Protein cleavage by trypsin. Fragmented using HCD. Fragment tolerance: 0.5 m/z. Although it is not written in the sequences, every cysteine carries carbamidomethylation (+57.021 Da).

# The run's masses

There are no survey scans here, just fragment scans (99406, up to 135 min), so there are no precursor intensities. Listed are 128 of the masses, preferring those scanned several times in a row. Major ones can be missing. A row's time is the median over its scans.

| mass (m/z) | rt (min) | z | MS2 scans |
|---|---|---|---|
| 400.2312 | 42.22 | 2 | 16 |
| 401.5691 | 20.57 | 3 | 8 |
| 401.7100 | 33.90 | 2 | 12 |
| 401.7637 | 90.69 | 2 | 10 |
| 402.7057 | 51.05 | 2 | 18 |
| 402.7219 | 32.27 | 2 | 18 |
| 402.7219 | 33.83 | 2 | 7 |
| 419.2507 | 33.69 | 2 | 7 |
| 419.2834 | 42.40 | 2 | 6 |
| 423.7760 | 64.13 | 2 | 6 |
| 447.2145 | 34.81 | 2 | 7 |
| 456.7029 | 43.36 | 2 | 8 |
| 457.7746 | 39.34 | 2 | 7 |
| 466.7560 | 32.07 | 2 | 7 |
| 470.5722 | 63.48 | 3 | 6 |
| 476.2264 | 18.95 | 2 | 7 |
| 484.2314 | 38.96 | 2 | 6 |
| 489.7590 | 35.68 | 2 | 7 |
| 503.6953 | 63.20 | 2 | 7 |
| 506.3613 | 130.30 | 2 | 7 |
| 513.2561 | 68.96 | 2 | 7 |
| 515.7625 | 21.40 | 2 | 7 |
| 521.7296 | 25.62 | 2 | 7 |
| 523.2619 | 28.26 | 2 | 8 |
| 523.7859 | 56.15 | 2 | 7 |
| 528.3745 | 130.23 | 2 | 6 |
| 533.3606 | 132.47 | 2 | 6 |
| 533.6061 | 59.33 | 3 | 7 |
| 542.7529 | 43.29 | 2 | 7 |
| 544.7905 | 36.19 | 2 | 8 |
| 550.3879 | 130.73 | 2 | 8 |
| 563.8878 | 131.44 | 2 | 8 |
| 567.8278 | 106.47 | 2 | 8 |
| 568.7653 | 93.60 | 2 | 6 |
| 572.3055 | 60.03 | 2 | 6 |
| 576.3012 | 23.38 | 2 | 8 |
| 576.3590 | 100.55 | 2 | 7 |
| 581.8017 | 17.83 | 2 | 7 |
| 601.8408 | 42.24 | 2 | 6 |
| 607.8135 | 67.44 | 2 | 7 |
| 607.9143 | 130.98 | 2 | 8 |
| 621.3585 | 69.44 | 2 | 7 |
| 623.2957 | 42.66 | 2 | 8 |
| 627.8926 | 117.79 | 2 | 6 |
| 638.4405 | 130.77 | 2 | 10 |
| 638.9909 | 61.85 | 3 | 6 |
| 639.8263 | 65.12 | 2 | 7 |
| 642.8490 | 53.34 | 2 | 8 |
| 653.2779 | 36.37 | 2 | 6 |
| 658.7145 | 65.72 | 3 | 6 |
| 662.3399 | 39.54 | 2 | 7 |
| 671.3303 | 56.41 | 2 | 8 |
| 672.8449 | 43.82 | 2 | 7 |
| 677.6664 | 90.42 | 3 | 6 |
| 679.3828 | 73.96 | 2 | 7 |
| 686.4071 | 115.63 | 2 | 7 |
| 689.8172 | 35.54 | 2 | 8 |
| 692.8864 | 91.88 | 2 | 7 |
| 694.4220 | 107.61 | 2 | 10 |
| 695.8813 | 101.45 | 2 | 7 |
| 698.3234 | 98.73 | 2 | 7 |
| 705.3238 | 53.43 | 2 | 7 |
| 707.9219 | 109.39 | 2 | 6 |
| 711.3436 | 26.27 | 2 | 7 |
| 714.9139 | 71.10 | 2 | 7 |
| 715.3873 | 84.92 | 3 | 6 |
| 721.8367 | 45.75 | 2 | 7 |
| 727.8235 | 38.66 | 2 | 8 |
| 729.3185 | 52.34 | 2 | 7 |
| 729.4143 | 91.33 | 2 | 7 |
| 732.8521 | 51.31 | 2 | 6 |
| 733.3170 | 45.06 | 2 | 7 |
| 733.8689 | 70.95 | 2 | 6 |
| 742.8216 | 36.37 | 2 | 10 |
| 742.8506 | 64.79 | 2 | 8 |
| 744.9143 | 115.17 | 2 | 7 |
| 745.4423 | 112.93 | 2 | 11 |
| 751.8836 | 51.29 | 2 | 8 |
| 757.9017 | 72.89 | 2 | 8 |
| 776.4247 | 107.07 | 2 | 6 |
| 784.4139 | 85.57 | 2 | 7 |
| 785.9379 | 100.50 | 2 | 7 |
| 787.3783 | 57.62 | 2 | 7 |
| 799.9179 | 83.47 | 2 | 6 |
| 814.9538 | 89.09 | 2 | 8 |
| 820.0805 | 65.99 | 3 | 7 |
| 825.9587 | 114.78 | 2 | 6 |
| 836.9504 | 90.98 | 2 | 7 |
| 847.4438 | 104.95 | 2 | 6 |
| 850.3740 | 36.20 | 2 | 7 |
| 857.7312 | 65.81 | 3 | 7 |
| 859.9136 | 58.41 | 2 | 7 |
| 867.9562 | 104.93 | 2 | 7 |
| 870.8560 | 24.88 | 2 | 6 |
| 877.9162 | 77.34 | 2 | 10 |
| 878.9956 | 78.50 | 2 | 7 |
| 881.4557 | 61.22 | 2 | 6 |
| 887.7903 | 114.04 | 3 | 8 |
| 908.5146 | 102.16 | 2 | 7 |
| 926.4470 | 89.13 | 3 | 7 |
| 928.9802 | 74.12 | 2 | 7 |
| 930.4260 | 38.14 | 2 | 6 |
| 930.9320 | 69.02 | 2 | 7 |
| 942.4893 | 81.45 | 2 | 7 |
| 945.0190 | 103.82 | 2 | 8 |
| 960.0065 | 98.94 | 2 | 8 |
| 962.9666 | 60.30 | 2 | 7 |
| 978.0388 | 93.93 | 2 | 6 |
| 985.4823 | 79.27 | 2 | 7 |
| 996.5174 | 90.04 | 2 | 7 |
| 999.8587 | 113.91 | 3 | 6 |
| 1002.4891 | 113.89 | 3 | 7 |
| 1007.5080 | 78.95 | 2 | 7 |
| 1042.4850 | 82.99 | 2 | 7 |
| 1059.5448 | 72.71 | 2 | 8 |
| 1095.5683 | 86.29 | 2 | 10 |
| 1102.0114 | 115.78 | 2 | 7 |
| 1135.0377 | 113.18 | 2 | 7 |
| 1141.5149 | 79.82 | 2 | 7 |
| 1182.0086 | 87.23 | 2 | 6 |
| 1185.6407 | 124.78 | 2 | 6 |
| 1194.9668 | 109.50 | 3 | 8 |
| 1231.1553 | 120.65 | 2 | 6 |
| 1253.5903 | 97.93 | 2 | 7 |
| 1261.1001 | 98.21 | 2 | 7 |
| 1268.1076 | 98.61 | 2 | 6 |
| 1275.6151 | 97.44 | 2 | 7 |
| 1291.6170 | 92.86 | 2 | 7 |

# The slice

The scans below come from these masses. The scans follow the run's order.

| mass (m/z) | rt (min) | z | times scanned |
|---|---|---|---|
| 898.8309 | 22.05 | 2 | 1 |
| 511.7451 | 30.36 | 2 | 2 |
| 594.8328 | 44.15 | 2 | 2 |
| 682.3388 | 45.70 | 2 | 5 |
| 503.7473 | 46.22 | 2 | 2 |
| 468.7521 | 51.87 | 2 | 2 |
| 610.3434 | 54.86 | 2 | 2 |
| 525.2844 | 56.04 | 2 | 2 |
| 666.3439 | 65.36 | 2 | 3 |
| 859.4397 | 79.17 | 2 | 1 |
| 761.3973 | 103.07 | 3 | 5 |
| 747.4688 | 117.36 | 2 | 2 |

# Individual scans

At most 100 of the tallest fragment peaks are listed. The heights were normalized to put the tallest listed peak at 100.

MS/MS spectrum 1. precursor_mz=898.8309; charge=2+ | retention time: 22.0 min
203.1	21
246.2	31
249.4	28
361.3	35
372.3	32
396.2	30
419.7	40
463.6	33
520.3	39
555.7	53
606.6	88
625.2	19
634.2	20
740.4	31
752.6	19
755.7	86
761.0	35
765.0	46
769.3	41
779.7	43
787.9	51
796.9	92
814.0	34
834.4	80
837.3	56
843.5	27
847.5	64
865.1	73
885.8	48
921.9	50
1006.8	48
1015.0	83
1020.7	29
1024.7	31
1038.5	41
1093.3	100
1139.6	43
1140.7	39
Ions assigned: nothing assigned
Sequence: no confident match

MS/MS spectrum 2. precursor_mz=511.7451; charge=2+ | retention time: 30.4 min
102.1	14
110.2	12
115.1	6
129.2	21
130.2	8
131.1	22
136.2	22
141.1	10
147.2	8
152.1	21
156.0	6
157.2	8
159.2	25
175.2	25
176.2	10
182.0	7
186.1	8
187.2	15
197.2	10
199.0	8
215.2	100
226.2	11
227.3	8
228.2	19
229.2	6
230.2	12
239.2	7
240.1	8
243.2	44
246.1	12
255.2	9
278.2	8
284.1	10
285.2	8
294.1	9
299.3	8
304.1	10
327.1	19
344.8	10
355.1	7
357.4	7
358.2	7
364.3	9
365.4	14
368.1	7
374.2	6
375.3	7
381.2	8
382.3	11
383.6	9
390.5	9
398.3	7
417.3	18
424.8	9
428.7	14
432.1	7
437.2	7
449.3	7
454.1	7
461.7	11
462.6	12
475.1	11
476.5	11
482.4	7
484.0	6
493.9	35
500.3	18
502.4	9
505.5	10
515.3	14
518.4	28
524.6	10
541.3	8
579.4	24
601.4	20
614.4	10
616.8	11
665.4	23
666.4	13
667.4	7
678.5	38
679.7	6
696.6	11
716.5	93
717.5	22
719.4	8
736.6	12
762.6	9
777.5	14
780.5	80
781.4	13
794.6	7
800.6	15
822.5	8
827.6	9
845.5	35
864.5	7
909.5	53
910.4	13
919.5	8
Ions assigned:
175.2 y(1) +R
304.1 y(2) +E
417.3 y(3) +L
518.4 y(4) +T
665.4 y(5) +M[Oxidation]
780.5 y(6) +D
909.5 y(7) +E
243.2 b(2) +LE
358.2 b(3) +D
719.4 b(6) +M[Oxidation]TL
157.2 y(1)-H2O
500.3 y(4)-H2O
215.2 a(2)
666.4 y(5)+i
781.4 y(6)+i
910.4 y(7)+i
Sequence: LEDM[Oxidation]TLER, 0.99

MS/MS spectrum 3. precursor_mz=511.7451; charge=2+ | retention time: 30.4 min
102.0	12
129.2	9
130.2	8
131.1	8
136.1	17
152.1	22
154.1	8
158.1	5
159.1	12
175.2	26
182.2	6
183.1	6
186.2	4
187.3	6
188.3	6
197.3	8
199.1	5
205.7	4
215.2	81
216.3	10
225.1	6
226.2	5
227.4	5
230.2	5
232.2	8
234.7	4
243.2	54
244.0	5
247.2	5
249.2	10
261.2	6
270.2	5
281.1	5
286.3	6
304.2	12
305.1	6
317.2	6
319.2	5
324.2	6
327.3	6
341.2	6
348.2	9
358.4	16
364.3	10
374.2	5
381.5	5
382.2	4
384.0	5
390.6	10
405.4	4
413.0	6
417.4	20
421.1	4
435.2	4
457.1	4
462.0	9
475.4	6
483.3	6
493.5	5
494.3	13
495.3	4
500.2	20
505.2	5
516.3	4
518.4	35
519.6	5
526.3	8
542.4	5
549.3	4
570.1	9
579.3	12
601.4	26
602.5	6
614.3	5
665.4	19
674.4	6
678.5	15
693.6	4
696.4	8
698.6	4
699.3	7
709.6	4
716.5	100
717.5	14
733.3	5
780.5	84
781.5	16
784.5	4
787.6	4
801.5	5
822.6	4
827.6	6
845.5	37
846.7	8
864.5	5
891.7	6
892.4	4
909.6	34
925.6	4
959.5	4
Same precursor as scan 2 and at about the same time. Recurring here: scan 2's b(3), y(1), y(2), y(3), y(4), y(5), y(6) and y(7).
Ions assigned:
175.2 y(1) +R
304.2 y(2) +E
417.4 y(3) +L
518.4 y(4) +T
665.4 y(5) +M[Oxidation]
780.5 y(6) +D
909.6 y(7) +E
243.2 b(2) +LE
358.4 b(3) +D
286.3 y(2)-H2O
215.2 a(2)
519.6 y(4)+i
781.5 y(6)+i
Sequence: LEDM[Oxidation]TLER, 0.99

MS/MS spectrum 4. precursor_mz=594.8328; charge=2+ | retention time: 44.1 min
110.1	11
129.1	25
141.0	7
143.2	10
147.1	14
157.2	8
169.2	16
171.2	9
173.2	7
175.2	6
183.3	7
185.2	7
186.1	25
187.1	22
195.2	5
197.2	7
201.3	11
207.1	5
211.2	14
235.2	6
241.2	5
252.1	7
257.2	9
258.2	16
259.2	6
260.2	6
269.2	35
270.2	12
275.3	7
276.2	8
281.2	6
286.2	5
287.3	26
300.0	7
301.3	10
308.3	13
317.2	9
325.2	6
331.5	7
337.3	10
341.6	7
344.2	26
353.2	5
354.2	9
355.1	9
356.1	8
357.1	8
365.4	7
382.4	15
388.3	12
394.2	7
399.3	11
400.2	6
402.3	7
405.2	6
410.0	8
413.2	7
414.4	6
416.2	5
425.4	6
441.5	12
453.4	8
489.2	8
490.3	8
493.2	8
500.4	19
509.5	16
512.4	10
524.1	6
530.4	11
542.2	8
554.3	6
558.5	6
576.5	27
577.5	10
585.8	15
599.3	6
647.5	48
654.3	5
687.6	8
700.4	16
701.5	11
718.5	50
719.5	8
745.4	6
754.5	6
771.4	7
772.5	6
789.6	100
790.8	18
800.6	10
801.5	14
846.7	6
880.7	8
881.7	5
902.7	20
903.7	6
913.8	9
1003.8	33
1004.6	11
Ions assigned:
147.1 y(1) +K
331.5 y(3) +AL
402.3 y(4) +A
576.5 y(6) +SS
647.5 y(7) +A
718.5 y(8) +A
789.6 y(9) +A
902.7 y(10) +L
1003.8 y(11) +T
186.1 b(2) +GQ
287.3 b(3) +T
700.4 b(8)
558.5 y(6)-H2O
169.2 b(2)-NH3
269.2 b(3)-H2O
382.4 b(4)-H2O
453.4 b(5)-H2O
585.8 precursor-H2O^2
577.5 y(6)+i
719.5 y(8)+i
903.7 y(10)+i
1004.6 y(11)+i
Sequence: GQTLAAASSAALK, 0.99

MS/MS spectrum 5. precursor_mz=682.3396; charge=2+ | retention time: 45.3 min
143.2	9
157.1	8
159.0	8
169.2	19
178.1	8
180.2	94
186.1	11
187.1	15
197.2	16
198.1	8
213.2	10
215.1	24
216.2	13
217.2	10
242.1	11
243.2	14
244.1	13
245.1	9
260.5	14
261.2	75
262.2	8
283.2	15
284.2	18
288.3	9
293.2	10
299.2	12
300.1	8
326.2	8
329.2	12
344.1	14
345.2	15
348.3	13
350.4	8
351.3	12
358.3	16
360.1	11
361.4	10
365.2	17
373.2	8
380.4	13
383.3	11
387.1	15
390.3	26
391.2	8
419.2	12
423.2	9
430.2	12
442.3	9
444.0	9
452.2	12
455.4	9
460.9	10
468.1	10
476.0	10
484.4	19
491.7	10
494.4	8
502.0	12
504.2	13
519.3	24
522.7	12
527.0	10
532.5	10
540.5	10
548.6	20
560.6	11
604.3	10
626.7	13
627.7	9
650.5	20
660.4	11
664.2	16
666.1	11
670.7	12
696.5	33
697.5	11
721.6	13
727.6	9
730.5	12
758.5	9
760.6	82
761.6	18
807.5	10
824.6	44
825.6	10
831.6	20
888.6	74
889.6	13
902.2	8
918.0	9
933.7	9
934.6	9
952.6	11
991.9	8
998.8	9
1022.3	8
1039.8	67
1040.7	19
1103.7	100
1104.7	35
Ions assigned:
288.3 y(2) +IR
548.6 y(4) +M[Oxidation]I
760.6 y(6) +PD
831.6 y(7) +A
888.6 y(8) +G
1103.7 y(10) +SQ
261.2 b(2) +LM[Oxidation]
348.3 b(3) +S
243.2 b(2)-H2O
761.6 y(6)+i
889.6 y(8)+i
1104.7 y(10)+i
Sequence: LM[Oxidation]SQGAPDM[Oxidation]IIR, 0.98

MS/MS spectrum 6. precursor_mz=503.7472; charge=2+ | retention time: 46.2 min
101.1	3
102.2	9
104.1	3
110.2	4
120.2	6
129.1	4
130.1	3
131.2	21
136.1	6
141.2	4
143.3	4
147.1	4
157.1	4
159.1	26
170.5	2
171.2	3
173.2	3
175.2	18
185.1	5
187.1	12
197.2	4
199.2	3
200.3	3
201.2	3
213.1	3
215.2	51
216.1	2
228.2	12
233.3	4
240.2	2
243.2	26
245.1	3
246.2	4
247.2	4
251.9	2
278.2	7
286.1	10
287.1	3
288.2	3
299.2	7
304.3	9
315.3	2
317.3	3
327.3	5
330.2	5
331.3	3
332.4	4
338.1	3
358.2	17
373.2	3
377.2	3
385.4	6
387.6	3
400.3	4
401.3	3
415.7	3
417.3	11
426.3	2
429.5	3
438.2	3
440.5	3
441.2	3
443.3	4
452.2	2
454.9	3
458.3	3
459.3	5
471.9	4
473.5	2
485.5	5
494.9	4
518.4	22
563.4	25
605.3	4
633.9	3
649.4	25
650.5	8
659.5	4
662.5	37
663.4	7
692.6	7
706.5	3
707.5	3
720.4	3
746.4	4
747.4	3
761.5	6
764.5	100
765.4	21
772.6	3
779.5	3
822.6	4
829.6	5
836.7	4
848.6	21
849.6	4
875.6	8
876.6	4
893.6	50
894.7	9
Compared with scan 2, this peptide measures about 16.00 Da lighter. Shared peaks include scan 2's b(2), b(3), y(1), y(2), y(3) and y(4). Moved by the same mass: that scan's y(5) to 649.4, y(6) to 764.5, y(7) to 893.6.
Ions assigned:
175.2 y(1) +R
304.3 y(2) +E
417.3 y(3) +L
518.4 y(4) +T
649.4 y(5) +M
764.5 y(6) +D
893.6 y(7) +E
243.2 b(2) +LE
358.2 b(3) +D
400.3 y(3)-NH3
746.4 y(6)-H2O
215.2 a(2)
330.2 a(3)
104.1 immonium M
650.5 y(5)+i
765.4 y(6)+i
894.7 y(7)+i
Sequence: LEDMTLER, 0.99

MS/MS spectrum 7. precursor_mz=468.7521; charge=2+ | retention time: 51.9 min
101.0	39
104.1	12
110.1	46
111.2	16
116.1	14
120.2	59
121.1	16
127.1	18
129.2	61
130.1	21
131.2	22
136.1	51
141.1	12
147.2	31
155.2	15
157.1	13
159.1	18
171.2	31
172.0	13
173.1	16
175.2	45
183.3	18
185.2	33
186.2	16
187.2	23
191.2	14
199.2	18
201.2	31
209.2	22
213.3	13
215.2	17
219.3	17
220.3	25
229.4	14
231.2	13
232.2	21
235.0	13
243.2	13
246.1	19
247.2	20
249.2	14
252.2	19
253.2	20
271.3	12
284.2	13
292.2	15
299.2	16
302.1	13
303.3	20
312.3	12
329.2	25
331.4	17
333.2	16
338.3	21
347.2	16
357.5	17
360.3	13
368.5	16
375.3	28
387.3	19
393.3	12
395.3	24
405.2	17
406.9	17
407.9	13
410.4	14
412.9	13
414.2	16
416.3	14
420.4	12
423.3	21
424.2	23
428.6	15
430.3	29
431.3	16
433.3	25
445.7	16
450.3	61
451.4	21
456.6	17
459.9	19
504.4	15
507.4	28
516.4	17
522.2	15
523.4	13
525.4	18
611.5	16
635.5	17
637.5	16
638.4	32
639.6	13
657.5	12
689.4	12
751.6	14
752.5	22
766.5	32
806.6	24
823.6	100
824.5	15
Ions assigned:
147.2 y(1) +K
303.3 y(3) +GV
450.3 y(4) +F
507.4 y(5) +G
638.4 y(6) +M
766.5 y(7) +Q
823.6 y(8) +G
171.2 b(2) +IG
299.2 b(3) +Q
430.3 b(4) +M
129.2 y(1)-H2O
271.3 a(3)
459.9 precursor-H2O^2
104.1 immonium M
120.2 immonium F
451.4 y(4)+i
639.6 y(6)+i
824.5 y(8)+i
Sequence: IGQMGFGVK, 0.99

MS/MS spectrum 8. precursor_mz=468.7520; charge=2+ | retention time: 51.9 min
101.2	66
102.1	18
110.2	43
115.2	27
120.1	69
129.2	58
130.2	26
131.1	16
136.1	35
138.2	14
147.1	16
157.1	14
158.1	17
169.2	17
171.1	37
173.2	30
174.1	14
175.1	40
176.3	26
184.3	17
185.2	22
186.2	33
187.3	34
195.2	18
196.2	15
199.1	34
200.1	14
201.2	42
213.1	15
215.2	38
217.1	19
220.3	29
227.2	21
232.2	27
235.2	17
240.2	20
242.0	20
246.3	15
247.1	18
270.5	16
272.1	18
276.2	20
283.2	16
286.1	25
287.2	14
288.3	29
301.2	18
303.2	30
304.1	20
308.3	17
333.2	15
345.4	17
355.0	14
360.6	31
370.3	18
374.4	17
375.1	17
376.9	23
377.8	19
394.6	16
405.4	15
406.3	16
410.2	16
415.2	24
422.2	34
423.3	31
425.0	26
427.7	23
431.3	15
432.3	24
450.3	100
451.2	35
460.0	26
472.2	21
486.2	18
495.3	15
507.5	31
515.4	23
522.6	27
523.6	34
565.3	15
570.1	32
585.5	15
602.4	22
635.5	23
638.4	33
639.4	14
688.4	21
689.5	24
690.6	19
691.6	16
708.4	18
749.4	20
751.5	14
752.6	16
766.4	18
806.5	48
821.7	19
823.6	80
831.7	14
The same precursor as scan 7 and at about the same time. The peaks in common include scan 7's b(2), y(1), y(3), y(4), y(5), y(6), y(7) and y(8).
Ions assigned:
147.1 y(1) +K
246.3 y(2) +V
303.2 y(3) +G
450.3 y(4) +F
507.5 y(5) +G
638.4 y(6) +M
766.4 y(7) +Q
823.6 y(8) +G
171.1 b(2) +IG
129.2 y(1)-H2O
460.0 precursor-H2O^2
120.1 immonium F
451.2 y(4)+i
639.4 y(6)+i
Sequence: IGQMGFGVK, 0.99

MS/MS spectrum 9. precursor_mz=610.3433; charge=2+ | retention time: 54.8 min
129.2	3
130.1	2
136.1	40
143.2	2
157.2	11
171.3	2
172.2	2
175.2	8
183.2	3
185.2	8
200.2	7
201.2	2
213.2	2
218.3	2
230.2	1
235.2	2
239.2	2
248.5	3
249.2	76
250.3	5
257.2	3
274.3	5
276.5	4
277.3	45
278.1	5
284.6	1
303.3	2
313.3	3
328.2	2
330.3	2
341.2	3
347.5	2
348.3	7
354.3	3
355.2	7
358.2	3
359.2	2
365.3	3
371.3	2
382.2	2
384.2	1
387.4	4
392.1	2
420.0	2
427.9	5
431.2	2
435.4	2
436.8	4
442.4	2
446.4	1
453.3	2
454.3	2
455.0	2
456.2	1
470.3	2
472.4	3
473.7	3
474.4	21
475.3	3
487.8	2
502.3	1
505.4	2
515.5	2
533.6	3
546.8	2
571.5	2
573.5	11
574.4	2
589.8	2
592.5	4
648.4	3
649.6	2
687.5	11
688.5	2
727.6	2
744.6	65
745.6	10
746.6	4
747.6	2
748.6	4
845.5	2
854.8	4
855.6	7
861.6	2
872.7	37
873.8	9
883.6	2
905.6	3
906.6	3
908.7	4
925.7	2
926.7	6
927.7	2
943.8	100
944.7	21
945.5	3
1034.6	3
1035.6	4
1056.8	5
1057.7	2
Ions assigned:
175.2 y(1) +R
274.3 y(2) +V
387.4 y(3) +L
474.4 y(4) +S
573.5 y(5) +V
687.5 y(6) +N
744.6 y(7) +G
872.7 y(8) +Q
943.8 y(9) +A
472.4 y(9)^2
1056.8 y(10) +L
277.3 b(2) +YL
348.3 b(3) +A
157.2 y(1)-H2O
257.2 y(2)-NH3
855.6 y(8)-NH3
925.7 y(9)-H2O
926.7 y(9)-NH3
249.2 a(2)
505.4 a(5)
475.3 y(4)+i
574.4 y(5)+i
688.5 y(6)+i
745.6 y(7)+i
873.8 y(8)+i
927.7 y(9)-NH3+i
944.7 y(9)+i
1057.7 y(10)+i
Sequence: YLAQGNVSLVR, 0.99

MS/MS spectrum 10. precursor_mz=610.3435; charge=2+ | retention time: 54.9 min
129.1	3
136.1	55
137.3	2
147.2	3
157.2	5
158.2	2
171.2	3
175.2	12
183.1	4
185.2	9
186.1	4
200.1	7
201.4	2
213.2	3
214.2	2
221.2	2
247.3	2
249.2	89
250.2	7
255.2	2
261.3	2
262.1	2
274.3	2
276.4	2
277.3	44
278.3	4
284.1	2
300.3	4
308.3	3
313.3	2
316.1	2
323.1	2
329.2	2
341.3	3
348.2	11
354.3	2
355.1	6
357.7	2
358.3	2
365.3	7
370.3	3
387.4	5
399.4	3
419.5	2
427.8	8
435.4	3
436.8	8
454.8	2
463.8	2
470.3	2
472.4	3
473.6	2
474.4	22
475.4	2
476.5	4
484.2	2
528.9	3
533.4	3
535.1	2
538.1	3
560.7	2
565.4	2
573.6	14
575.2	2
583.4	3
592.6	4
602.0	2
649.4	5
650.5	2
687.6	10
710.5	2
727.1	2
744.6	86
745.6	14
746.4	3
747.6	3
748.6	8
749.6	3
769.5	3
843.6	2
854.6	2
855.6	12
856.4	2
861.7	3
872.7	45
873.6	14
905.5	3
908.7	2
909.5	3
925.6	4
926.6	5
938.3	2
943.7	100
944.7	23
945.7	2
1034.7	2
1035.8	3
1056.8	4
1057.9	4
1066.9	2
The same precursor as scan 9 and at about the same time. The peaks in common include that scan's y(3), y(4), y(5), y(6), y(7), y(8), y(9) and y(10).
Ions assigned:
175.2 y(1) +R
274.3 y(2) +V
387.4 y(3) +L
474.4 y(4) +S
573.6 y(5) +V
687.6 y(6) +N
744.6 y(7) +G
872.7 y(8) +Q
943.7 y(9) +A
1056.8 y(10) +L
277.3 b(2) +YL
348.2 b(3) +A
533.4 b(5) +QG
157.2 y(1)-H2O
854.6 y(8)-H2O
855.6 y(8)-NH3
427.8 y(8)-H2O^2
925.6 y(9)-H2O
926.6 y(9)-NH3
249.2 a(2)
475.4 y(4)+i
745.6 y(7)+i
856.4 y(8)-NH3+i
873.6 y(8)+i
944.7 y(9)+i
Sequence: YLAQGNVSLVR, 0.99

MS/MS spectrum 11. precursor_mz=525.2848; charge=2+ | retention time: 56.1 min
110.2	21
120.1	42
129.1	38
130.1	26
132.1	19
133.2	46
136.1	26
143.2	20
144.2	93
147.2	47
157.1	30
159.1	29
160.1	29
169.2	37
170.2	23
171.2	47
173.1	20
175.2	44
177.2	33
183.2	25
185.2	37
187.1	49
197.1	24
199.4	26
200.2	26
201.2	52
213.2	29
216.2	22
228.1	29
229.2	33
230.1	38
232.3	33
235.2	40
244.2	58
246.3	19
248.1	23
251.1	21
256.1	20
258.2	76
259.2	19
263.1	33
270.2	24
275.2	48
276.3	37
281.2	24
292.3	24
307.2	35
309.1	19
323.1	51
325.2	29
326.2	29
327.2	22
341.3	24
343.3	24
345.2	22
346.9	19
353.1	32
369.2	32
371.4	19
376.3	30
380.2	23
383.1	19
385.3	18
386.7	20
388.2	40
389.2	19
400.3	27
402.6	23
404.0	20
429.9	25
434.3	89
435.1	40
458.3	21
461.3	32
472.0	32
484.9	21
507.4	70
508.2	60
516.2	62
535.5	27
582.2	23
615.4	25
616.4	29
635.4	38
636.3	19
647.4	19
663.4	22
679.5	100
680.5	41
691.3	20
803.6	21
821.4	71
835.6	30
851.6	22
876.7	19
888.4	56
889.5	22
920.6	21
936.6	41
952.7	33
Ions assigned:
147.2 y(1) +K
388.2 y(3) +QL
535.5 y(4) +F
663.4 y(5) +Q
821.4 y(7) +GT
936.6 y(8) +D
229.2 b(2) +LD
129.1 y(1)-H2O
201.2 a(2)
258.2 a(3)
516.2 precursor-H2O^2
120.1 immonium F
Sequence: LDGTQFQLK, 0.90

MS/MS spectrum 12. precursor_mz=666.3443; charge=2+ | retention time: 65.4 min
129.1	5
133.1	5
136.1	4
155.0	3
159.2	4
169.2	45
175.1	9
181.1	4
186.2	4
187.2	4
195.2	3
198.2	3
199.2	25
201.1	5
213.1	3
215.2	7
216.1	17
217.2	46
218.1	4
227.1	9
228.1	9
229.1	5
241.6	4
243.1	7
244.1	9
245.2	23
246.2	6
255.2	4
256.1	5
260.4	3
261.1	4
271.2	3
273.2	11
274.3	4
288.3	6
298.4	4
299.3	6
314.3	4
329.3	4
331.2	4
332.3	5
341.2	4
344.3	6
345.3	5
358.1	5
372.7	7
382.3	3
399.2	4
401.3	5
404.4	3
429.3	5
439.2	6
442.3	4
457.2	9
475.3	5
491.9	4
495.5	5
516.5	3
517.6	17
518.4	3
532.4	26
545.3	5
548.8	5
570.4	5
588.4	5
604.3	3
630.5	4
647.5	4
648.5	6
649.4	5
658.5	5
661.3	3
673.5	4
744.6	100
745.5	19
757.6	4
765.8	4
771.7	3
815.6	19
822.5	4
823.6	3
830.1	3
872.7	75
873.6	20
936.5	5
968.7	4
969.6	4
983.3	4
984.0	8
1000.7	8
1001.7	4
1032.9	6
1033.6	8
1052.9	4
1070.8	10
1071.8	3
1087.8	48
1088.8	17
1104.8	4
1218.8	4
Ions assigned:
288.3 y(2) +IR
532.4 y(4) +MI
647.5 y(5) +D
744.6 y(6) +P
815.6 y(7) +A
872.7 y(8) +G
1000.7 y(9) +Q
1087.8 y(10) +S
1218.8 y(11) +M
245.2 b(2) +LM
332.3 b(3) +S
517.6 b(5) +QG
588.4 b(6) +A
630.5 y(5)-NH3
314.3 b(3)-H2O
442.3 b(4)-H2O
570.4 b(6)-H2O
217.2 a(2)
745.5 y(6)+i
873.6 y(8)+i
1001.7 y(9)+i
1088.8 y(10)+i
Sequence: LMSQGAPDMIIR, 0.99

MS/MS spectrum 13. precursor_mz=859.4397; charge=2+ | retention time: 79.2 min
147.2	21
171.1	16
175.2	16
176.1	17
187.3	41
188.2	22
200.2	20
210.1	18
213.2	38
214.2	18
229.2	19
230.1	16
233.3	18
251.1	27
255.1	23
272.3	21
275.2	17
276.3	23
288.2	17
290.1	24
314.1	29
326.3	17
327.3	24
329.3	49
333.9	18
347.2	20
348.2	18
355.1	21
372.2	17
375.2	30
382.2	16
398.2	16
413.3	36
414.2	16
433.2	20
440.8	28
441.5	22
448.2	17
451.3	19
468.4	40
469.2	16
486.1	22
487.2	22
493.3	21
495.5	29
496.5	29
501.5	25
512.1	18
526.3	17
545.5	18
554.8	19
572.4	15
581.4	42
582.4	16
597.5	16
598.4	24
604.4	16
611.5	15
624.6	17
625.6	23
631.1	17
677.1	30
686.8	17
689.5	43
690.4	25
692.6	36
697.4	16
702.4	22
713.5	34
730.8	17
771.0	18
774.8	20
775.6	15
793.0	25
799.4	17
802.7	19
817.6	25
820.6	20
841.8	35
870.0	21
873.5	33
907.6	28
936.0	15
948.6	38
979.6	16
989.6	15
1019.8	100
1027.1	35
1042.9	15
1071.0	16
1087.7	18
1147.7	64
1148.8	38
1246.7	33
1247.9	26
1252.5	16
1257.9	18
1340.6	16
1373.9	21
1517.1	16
Ions assigned:
175.2 y(1) +R
288.2 y(2) +L
375.2 y(3) +S
604.4 y(6) +AAS
820.6 y(8) +ES
948.6 y(9) +Q
1019.8 y(10) +A
1147.7 y(11) +Q
1246.7 y(12) +V
1148.8 y(11)+i
1247.9 y(12)+i
Sequence: GVSDLVQAQESAASSLR, 0.75

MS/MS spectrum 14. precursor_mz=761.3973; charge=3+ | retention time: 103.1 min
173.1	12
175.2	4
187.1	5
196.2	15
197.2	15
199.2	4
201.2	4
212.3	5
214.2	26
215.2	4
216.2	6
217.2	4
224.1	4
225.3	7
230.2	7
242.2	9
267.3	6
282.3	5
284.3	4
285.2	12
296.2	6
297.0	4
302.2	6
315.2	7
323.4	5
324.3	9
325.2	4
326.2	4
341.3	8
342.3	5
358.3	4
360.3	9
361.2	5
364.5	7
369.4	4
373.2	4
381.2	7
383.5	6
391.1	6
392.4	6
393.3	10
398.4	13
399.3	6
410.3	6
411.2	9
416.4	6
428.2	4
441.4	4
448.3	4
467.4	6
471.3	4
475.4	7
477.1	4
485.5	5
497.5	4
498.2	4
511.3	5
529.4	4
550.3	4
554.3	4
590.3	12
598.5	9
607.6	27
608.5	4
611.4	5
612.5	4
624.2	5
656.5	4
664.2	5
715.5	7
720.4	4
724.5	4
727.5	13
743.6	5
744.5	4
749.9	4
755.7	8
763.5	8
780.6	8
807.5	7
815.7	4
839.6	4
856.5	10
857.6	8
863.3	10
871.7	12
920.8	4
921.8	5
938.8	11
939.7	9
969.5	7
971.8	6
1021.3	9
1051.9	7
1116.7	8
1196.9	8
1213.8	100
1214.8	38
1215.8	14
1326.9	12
Ions assigned:
175.2 y(1) +R
360.3 y(3) +AN
475.4 y(4) +D
590.3 y(5) +D
727.5 y(6) +H
856.5 y(7) +E
969.5 y(8) +L
1116.7 y(9) +F
1213.8 y(10) +P
607.6 y(10)^2
1326.9 y(11) +I
664.2 y(11)^2
871.7 y(15)^2
971.8 y(17)^2 +SI
1021.3 y(18)^2 +V
242.2 b(2) +QI
341.3 b(3) +V
598.5 y(10)-H2O^2
225.3 b(2)-NH3
324.3 b(3)-NH3
410.3 b(4)-H2O
411.2 b(4)-NH3
938.8 b(9)-H2O
214.2 a(2)
1214.8 y(10)+i
Sequence: QIVSINTSLIPFLEHDDANR, 0.99

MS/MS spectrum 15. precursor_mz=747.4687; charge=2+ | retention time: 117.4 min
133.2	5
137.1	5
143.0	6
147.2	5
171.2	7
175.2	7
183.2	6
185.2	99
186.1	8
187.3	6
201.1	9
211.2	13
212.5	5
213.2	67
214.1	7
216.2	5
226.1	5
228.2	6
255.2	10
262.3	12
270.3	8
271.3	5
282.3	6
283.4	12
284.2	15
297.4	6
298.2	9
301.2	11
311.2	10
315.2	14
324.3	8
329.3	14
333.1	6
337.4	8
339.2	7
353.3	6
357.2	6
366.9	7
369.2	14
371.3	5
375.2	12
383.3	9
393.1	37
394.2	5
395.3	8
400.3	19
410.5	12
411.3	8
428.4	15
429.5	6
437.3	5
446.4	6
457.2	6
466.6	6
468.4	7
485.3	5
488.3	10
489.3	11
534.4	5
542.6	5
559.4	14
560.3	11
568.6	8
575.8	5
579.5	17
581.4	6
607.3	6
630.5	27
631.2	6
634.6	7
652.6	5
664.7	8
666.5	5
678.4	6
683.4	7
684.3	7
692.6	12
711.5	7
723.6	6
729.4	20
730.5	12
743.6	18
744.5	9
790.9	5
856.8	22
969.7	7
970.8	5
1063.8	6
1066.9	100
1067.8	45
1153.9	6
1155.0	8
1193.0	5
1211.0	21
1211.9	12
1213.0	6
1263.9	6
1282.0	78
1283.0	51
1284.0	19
Ions assigned:
147.2 y(1) +K
262.3 y(2) +D
375.2 y(3) +L
488.3 y(4) +L
559.4 y(5) +A
630.5 y(6) +A
743.6 y(7) +L
856.8 y(8) +L
969.7 y(9) +L
1066.9 y(10) +P
1153.9 y(11) +S
1211.0 y(12) +G
1282.0 y(13) +A
213.2 b(2) +LV
284.2 b(3) +A
428.4 b(5) +GS
1193.0 y(12)-H2O
1263.9 y(13)-H2O
410.5 b(5)-H2O
185.2 a(2)
400.3 a(5)
723.6 a(8)
429.5 b(5)+i
744.5 y(7)+i
970.8 y(9)+i
1067.8 y(10)+i
1211.9 y(12)+i
1283.0 y(13)+i
Sequence: LVAGSPLLLAALLDK, 0.99

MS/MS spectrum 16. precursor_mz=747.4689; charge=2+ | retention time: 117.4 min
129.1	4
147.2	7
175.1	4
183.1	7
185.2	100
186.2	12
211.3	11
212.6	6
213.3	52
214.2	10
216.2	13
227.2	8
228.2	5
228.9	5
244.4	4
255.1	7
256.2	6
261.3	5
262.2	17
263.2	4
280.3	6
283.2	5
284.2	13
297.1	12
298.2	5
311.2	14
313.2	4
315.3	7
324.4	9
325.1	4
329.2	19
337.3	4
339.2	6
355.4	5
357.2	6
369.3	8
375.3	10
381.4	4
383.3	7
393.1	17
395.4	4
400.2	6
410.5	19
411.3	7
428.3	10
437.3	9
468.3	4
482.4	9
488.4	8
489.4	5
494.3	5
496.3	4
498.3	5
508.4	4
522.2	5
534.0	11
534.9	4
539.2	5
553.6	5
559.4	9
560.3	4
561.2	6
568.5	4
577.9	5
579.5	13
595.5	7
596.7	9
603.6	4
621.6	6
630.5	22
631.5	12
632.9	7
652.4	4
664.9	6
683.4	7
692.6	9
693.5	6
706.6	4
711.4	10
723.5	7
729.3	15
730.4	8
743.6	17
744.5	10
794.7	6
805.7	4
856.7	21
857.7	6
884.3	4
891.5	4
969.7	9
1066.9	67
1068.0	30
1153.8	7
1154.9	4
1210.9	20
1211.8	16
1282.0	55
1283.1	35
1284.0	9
The same precursor as scan 15 and at about the same time. Recurring here: that scan's y(6), y(7), y(8), y(9), y(10), y(11), y(12) and y(13).
Ions assigned:
147.2 y(1) +K
262.2 y(2) +D
375.3 y(3) +L
488.4 y(4) +L
559.4 y(5) +A
630.5 y(6) +A
743.6 y(7) +L
856.7 y(8) +L
969.7 y(9) +L
1066.9 y(10) +P
534.0 y(10)^2
1153.8 y(11) +S
1210.9 y(12) +G
1282.0 y(13) +A
213.3 b(2) +LV
284.2 b(3) +A
428.3 b(5) +GS
129.1 y(1)-H2O
324.4 b(4)-NH3
410.5 b(5)-H2O
185.2 a(2)
560.3 y(5)+i
631.5 y(6)+i
744.5 y(7)+i
857.7 y(8)+i
1068.0 y(10)+i
1154.9 y(11)+i
1211.8 y(12)+i
1283.1 y(13)+i
Sequence: LVAGSPLLLAALLDK, 0.99

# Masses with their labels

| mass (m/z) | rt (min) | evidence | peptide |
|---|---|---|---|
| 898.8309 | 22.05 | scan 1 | unassigned |
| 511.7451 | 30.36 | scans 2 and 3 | LEDM[Oxidation]TLER |
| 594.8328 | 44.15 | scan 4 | GQTLAAASSAALK |
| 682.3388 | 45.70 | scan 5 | LM[Oxidation]SQGAPDM[Oxidation]IIR |
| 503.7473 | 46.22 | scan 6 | LEDMTLER |
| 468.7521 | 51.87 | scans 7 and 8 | IGQMGFGVK |
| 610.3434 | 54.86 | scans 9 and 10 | YLAQGNVSLVR |
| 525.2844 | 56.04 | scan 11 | LDGTQFQLK |
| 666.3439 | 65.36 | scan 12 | LMSQGAPDMIIR |
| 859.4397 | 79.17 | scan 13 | GVSDLVQAQESAASSLR (uncertain) |
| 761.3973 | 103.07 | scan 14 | QIVSINTSLIPFLEHDDANR |
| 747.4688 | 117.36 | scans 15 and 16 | LVAGSPLLLAALLDK |